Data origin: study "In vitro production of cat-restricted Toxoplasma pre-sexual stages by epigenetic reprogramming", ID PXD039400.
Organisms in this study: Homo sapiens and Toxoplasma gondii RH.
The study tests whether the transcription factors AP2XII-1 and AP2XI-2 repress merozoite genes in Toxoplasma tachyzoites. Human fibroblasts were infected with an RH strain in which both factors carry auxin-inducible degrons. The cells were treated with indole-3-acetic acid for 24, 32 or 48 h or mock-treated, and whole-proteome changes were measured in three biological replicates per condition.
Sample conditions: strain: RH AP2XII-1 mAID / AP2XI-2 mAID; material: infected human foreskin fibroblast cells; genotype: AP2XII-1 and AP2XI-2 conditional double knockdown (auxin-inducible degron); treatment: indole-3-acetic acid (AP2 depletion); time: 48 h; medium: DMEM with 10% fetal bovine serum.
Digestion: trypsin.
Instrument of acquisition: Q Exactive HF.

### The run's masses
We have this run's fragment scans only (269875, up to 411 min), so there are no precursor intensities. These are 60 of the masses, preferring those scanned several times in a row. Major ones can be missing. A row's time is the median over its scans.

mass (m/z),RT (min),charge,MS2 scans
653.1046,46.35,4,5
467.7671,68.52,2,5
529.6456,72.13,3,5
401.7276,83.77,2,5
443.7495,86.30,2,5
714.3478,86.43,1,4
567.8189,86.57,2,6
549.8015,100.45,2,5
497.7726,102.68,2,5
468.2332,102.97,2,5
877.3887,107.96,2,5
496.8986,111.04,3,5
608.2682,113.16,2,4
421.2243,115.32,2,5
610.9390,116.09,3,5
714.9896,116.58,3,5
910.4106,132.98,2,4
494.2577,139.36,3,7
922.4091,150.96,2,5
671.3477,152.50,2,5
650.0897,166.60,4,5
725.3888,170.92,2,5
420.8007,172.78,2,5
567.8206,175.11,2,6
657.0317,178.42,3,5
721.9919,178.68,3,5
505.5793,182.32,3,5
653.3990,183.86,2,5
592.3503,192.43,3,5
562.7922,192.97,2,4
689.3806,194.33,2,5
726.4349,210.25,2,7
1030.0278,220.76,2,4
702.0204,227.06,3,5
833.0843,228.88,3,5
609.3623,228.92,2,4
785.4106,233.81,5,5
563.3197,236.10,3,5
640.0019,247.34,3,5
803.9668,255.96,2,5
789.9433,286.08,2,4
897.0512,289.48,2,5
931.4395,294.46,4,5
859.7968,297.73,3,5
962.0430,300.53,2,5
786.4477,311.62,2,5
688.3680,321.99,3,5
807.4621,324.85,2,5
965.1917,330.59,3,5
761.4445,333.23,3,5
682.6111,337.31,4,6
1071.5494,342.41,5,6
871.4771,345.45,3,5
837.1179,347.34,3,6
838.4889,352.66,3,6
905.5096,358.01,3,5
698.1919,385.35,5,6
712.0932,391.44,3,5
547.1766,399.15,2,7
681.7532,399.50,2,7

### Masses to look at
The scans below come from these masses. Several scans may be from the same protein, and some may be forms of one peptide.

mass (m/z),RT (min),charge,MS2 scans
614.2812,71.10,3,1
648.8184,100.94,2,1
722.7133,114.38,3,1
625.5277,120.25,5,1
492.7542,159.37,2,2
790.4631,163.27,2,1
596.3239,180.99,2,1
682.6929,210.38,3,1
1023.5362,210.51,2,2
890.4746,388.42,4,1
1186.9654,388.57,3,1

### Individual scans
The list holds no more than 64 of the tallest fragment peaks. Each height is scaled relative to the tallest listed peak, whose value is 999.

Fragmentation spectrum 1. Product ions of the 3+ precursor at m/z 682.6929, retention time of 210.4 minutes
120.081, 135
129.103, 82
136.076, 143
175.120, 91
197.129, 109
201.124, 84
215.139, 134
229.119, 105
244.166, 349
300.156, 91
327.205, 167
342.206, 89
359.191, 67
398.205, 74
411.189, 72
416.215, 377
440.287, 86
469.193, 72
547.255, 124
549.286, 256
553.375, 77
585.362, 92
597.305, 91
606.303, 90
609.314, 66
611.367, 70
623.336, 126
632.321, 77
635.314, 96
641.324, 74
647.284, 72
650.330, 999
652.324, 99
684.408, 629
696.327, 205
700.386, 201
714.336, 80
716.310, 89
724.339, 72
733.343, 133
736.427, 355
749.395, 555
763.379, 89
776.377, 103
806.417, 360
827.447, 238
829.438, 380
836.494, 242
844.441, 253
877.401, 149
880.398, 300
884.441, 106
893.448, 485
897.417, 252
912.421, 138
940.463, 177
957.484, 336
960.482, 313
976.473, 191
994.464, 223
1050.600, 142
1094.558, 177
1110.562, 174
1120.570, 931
Peaks accounted for:
mz,ion
244.17,y2
359.19,y3
585.36,y5
700.39,y6
829.44,y7
957.48,y8
1120.57,y9
327.21,b3
440.29,b4
553.38,b5
827.45,b7
129.10,y1-H2O
940.46,y8-NH3
136.08,immonium Y
Proposed sequence: VVQLLNC(cam)VYQEDLIDPK
Confidence: 99%
From: Splicing factor U2AF subunit (BN1205_062590, B9PWD7, Toxoplasma gondii)

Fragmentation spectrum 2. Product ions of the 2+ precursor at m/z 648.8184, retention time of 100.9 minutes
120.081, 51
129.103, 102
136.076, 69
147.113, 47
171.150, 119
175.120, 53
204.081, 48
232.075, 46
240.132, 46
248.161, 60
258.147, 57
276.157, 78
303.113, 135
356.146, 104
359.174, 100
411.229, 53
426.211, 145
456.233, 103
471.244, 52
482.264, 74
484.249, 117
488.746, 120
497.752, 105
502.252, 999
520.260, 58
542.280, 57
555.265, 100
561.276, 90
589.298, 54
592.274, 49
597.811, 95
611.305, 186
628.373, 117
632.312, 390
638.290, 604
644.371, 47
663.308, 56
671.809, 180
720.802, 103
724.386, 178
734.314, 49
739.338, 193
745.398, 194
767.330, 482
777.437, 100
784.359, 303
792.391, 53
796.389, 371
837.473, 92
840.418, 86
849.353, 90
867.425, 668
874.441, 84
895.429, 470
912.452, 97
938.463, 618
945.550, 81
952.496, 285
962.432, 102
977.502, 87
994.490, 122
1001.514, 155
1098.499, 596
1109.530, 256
Peaks accounted for:
mz,ion
147.11,y1
276.16,y2
502.25,y4
796.39,y6
867.43,y7
938.46,y8
1098.50,y9
359.17,b3
129.10,y1-H2O
258.15,y2-H2O
171.15,a2
303.11,internal-C(cam)AA
356.15,internal-PEE
120.08,immonium F
Proposed sequence: VVC(cam)AAFFPEEK
Confidence: 99%
From: Splicing factor U2AF subunit (BN1205_062590, B9PWD7, Toxoplasma gondii)

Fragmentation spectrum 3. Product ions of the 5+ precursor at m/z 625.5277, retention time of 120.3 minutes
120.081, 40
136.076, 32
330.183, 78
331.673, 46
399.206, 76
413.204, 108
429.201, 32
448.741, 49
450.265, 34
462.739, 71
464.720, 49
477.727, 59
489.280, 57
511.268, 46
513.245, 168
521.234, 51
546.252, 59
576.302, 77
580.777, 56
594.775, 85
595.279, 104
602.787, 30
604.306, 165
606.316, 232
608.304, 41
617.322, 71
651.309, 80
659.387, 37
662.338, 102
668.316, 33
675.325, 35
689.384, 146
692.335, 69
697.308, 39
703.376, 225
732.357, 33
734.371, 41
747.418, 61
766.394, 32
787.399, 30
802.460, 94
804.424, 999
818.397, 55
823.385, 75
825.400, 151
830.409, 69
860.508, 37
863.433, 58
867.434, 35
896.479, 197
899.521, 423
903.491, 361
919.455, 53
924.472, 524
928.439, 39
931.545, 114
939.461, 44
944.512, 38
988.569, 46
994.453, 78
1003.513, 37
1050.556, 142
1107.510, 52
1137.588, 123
Peaks accounted for:
mz,ion
576.30,y5
689.38,y6
802.46,y7
899.52,y8
450.27,y8++
1003.51,y19++
662.34,b6
331.67,b6++
825.40,b7
413.20,b7++
924.47,b8
462.74,b8++
511.27,b9++
939.46,b18++
747.42,y13-H2O++
896.48,a8
521.23,internal-PPPGGD
668.32,internal-PAHQAY
136.08,immonium Y
Proposed sequence: VGRPHDYVPPPGGDPAHQAYIPLLDDAKK
Confidence: 90%
From: Splicing factor U2AF subunit (BN1205_062590, B9PWD7, Toxoplasma gondii)

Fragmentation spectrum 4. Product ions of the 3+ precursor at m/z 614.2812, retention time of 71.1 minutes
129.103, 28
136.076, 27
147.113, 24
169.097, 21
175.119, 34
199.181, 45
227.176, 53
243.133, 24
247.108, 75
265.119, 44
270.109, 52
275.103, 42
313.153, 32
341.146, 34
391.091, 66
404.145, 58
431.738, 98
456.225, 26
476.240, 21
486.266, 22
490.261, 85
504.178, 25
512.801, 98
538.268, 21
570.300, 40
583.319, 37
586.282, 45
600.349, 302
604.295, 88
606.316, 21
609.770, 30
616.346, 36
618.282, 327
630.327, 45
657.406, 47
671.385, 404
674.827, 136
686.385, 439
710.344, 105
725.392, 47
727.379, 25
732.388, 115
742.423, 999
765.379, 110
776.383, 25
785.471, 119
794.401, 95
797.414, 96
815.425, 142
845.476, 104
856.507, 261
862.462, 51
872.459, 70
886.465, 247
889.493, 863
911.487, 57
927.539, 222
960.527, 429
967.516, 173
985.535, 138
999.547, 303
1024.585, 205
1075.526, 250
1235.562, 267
Peaks accounted for:
mz,ion
147.11,y1
476.24,y4
604.30,y5
732.39,y6
845.48,y7
1075.53,y9
538.27,y9++
1235.56,y10
618.28,y10++
674.83,y11++
710.34,y12++
129.10,y1-H2O
586.28,y5-H2O
609.77,y10-NH3++
275.10,b2-H2O
404.15,b3-H2O
265.12,a2
136.08,immonium Y
Proposed sequence: EYEAIC(cam)DDIKQEAEK
Confidence: 99%
From: Splicing factor U2AF subunit (BN1205_062590, B9PWD7, Toxoplasma gondii)
Likely interfering peptide: LSPAAQQLLQR (2+), giving y1 175.12, y5 657.41, y7 856.51, y8 927.54, y9 1024.59

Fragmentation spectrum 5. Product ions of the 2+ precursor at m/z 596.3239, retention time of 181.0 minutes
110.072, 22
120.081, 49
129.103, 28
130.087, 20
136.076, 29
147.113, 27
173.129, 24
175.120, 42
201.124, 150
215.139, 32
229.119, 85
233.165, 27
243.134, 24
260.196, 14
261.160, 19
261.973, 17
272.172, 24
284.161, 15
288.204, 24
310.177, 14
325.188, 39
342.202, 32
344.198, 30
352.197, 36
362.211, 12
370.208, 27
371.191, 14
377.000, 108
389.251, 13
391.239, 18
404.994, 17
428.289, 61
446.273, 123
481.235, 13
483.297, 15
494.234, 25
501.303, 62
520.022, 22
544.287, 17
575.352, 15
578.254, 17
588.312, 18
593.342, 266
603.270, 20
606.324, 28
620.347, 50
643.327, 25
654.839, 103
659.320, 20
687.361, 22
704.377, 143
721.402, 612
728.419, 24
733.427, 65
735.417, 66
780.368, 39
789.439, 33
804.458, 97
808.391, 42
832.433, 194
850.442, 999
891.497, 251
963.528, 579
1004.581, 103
Peaks accounted for:
mz,ion
175.12,y1
288.20,y2
389.25,y3
446.27,y4
593.34,y5
721.40,y6
850.44,y7
963.53,y8
229.12,b2
342.20,b3
704.38,y6-NH3
352.20,y6-H2O++
832.43,y7-H2O
201.12,a2
215.14,internal-TL
243.13,internal-LE
371.19,internal-LEQ
120.08,immonium F
Proposed sequence: DLLEQFGTLR
Confidence: 99%
From: Splicing factor U2AF subunit (BN1205_062590, B9PWD7, Toxoplasma gondii)

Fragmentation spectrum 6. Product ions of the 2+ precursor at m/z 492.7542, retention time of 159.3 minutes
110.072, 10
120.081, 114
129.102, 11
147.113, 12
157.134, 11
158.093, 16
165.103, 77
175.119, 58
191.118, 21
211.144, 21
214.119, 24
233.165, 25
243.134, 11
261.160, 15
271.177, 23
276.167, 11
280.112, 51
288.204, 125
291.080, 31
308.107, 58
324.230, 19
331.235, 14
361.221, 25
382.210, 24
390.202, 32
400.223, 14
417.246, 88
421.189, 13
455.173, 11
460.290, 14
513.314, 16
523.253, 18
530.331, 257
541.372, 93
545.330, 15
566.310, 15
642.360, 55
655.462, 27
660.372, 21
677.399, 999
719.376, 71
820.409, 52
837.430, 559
Peaks accounted for:
mz,ion
175.12,y1
288.20,y2
417.25,y3
530.33,y4
677.40,y5
837.43,y6
308.11,b2
455.17,b3
158.09,y1-NH3
271.18,y2-NH3
400.22,y3-NH3
660.37,y5-NH3
820.41,y6-NH3
280.11,a2
233.17,internal-FI-CO
243.13,internal-IE
261.16,internal-FI
390.20,internal-FIE
421.19,internal-C(cam)FI
120.08,immonium F
Proposed sequence: FC(cam)FIELR
Confidence: 99%
From: Splicing factor U2AF subunit (BN1205_062590, B9PWD7, Toxoplasma gondii)

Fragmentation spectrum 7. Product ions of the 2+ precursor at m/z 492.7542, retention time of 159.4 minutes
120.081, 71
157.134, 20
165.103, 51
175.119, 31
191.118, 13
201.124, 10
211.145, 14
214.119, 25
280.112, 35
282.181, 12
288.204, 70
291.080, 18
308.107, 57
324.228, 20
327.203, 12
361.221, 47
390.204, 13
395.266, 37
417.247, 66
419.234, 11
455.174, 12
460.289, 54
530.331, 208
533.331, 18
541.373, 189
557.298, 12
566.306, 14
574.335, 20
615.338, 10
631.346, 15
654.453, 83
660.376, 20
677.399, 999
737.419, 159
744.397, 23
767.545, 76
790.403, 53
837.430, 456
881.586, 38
The same precursor as scan 6 and at about the same time. Shared peaks include scan 6's b2, b3, y1, y2, y3, y4, y5 and y6.
Peaks accounted for:
mz,ion
175.12,y1
288.20,y2
417.25,y3
530.33,y4
677.40,y5
837.43,y6
308.11,b2
455.17,b3
660.38,y5-NH3
280.11,a2
390.20,internal-FIE
120.08,immonium F
Proposed sequence: FC(cam)FIELR
Confidence: 99%
From: Splicing factor U2AF subunit (BN1205_062590, B9PWD7, Toxoplasma gondii)

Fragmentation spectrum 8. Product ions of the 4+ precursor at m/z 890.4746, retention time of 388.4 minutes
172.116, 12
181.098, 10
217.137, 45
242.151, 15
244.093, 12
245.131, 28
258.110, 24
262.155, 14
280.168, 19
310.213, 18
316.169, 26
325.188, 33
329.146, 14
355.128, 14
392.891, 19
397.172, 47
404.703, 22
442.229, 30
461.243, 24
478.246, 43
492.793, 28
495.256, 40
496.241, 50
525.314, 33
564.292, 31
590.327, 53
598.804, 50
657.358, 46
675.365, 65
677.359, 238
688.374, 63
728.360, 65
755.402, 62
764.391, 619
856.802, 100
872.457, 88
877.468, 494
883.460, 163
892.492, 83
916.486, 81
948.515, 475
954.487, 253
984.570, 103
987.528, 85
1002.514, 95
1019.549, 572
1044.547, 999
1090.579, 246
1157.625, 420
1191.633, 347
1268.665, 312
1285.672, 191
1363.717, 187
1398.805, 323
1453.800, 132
Peaks accounted for:
mz,ion
262.16,y2
590.33,y5
677.36,y6
764.39,y7
877.47,y8
948.52,y9
1019.55,y10
1090.58,y11
1191.63,y12
1363.72,y14
1002.51,y10-NH3
397.17,b4-H2O
496.24,b5-H2O
242.15,internal-LGA
244.09,internal-QD
310.21,internal-PLV
461.24,internal-PTVY
Proposed sequence: DTPTVYLTPLVLGAAQDQVAAATATAAAISSTLNSR
Confidence: 90%
From: Splicing factor U2AF subunit (BN1205_062590, B9PWD7, Toxoplasma gondii)

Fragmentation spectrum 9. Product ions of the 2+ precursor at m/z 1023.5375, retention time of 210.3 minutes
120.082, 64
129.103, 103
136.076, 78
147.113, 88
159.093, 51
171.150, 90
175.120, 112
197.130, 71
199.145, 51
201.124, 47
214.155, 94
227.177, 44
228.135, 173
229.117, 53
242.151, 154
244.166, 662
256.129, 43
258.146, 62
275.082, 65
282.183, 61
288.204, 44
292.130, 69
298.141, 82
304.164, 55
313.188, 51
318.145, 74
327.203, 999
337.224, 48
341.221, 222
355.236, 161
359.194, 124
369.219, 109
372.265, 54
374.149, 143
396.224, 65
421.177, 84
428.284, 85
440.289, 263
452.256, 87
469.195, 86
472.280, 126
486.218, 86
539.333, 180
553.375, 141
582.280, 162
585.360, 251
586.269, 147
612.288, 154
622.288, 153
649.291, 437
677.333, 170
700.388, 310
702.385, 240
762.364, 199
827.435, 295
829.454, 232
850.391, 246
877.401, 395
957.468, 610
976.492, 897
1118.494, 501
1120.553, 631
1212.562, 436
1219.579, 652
Same neutral mass as scan 1, in a different charge state and at about the same time. Shared peaks include that scan's b4, b5, b7, y2, y3, y5, y6 and y9.
Peaks accounted for:
mz,ion
147.11,y1
244.17,y2
359.19,y3
472.28,y4
585.36,y5
700.39,y6
1120.55,y9
199.15,b2
327.20,b3
440.29,b4
553.38,b5
827.44,b7
129.10,y1-H2O
171.15,a2
341.22,internal-VQL
355.24,internal-QLL
374.15,internal-NC(cam)V
486.22,internal-QEDL
136.08,immonium Y
Proposed sequence: VVQLLNC(cam)VYQEDLIDPK
Confidence: 99%
From: Splicing factor U2AF subunit (BN1205_062590, B9PWD7, Toxoplasma gondii)

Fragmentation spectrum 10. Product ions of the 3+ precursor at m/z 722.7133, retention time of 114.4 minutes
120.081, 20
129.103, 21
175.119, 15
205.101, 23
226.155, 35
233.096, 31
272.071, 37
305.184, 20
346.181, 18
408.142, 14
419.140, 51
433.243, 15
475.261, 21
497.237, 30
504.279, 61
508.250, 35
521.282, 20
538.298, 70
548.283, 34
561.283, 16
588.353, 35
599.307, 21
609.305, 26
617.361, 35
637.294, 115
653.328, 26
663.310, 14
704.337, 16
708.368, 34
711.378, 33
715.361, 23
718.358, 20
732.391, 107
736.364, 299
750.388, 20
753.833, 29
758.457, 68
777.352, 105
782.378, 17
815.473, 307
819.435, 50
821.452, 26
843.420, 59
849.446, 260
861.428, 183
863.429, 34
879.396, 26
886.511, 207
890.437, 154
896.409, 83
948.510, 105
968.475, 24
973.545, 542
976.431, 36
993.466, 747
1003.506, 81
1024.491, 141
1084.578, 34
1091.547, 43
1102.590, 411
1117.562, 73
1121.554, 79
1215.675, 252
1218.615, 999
Peaks accounted for:
mz,ion
175.12,y1
538.30,y4
653.33,y5
782.38,y6
896.41,y7
993.47,y8
497.24,y8++
1121.55,y9
561.28,y9++
1218.62,y10
508.25,b5
637.29,b6
736.36,b7
849.45,b8
948.51,b9
879.40,y7-NH3
976.43,y8-NH3
718.36,b7-H2O
708.37,a7
821.45,a8
226.16,internal-PK
Proposed sequence: HGALEEVLVPKPNEDLSYR
Confidence: 99%
From: Splicing factor U2AF subunit (BN1205_062590, B9PWD7, Toxoplasma gondii)

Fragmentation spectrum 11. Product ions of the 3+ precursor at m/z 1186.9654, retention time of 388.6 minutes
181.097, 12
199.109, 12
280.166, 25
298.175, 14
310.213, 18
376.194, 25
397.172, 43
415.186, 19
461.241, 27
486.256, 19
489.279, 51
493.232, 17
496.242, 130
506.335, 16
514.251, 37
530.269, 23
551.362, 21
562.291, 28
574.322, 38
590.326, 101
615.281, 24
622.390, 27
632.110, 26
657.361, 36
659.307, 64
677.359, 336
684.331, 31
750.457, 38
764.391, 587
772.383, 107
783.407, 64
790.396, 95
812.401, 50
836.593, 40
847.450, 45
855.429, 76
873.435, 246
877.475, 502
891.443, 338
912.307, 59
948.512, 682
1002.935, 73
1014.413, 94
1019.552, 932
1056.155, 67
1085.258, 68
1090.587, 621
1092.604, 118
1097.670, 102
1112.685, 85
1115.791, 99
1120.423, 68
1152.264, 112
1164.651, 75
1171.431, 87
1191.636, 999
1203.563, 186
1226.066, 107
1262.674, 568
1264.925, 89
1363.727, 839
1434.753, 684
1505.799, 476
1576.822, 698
Same neutral mass as scan 8, at another charge and at about the same time. Shared peaks include scan 8's y6, y7, y8, y9, y10, y11, y12 and y14.
Peaks accounted for:
mz,ion
376.19,y3
489.28,y4
590.33,y5
677.36,y6
764.39,y7
877.48,y8
948.51,y9
1019.55,y10
1090.59,y11
1191.64,y12
1262.67,y13
1363.73,y14
1434.75,y15
1505.80,y16
1576.82,y17
415.19,b4
514.25,b5
790.40,b7
891.44,b8
397.17,b4-H2O
496.24,b5-H2O
659.31,b6-H2O
772.38,b7-H2O
873.44,b8-H2O
486.26,a5
181.10,internal-TP-H2O
199.11,internal-TP
280.17,internal-PTV-H2O
298.18,internal-PTV
310.21,internal-PLV
461.24,internal-PTVY
574.32,internal-PTVYL
Proposed sequence: DTPTVYLTPLVLGAAQDQVAAATATAAAISSTLNSR
Confidence: 99%
From: Splicing factor U2AF subunit (BN1205_062590, B9PWD7, Toxoplasma gondii)

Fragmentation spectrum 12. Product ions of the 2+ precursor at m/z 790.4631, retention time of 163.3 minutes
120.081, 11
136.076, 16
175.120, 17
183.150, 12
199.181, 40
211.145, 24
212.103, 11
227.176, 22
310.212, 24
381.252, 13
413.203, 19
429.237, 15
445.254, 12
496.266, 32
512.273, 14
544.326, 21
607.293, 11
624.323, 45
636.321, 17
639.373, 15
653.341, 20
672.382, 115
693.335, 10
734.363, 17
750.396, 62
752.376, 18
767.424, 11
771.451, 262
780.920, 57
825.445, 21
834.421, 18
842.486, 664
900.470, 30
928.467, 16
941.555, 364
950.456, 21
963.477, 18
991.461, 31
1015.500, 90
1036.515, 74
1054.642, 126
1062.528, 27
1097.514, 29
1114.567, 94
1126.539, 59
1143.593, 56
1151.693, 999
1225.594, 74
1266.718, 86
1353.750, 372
Peaks accounted for:
mz,ion
175.12,y1
445.25,y4
544.33,y5
672.38,y6
771.45,y7
842.49,y8
941.56,y9
1054.64,y10
1151.69,y11
1266.72,y12
1353.75,y13
227.18,b2
429.24,b4
639.37,b6
199.18,a2
183.15,internal-PL-CO
211.15,internal-PL
310.21,internal-PLV
381.25,internal-PLVA
413.20,internal-LSDP
Proposed sequence: LLSDPLVAVQVQAAR
Confidence: 99%
From: Splicing factor U2AF subunit (BN1205_062590, B9PWD7, Toxoplasma gondii)

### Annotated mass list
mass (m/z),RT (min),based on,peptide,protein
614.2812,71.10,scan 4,EYEAIC(cam)DDIKQEAEK,Splicing factor U2AF subunit (B9PWD7)
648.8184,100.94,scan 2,VVC(cam)AAFFPEEK,Splicing factor U2AF subunit (B9PWD7)
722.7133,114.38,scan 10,HGALEEVLVPKPNEDLSYR,Splicing factor U2AF subunit (B9PWD7)
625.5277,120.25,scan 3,VGRPHDYVPPPGGDPAHQAYIPLLDDAKK,Splicing factor U2AF subunit (B9PWD7)
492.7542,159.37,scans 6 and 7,FC(cam)FIELR,Splicing factor U2AF subunit (B9PWD7)
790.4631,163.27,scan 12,LLSDPLVAVQVQAAR,Splicing factor U2AF subunit (B9PWD7)
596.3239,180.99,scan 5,DLLEQFGTLR,Splicing factor U2AF subunit (B9PWD7)
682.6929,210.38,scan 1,VVQLLNC(cam)VYQEDLIDPK,Splicing factor U2AF subunit (B9PWD7)
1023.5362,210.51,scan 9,VVQLLNC(cam)VYQEDLIDPK,Splicing factor U2AF subunit (B9PWD7)
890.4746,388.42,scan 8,DTPTVYLTPLVLGAAQDQVAAATATAAAISSTLNSR,Splicing factor U2AF subunit (B9PWD7)
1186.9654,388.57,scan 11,DTPTVYLTPLVLGAAQDQVAAATATAAAISSTLNSR,Splicing factor U2AF subunit (B9PWD7)

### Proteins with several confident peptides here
- Scans 1, 2, 3, 4, 5, 6, 7, 8, 9, 10, 11 and 12: 9 peptides of Splicing factor U2AF subunit (BN1205_062590, B9PWD7, Toxoplasma gondii). These scans cover residues 101-136, 248-254, 277-305, 342-351, 428-442, 451-501 and 534-544 of its 553 residues.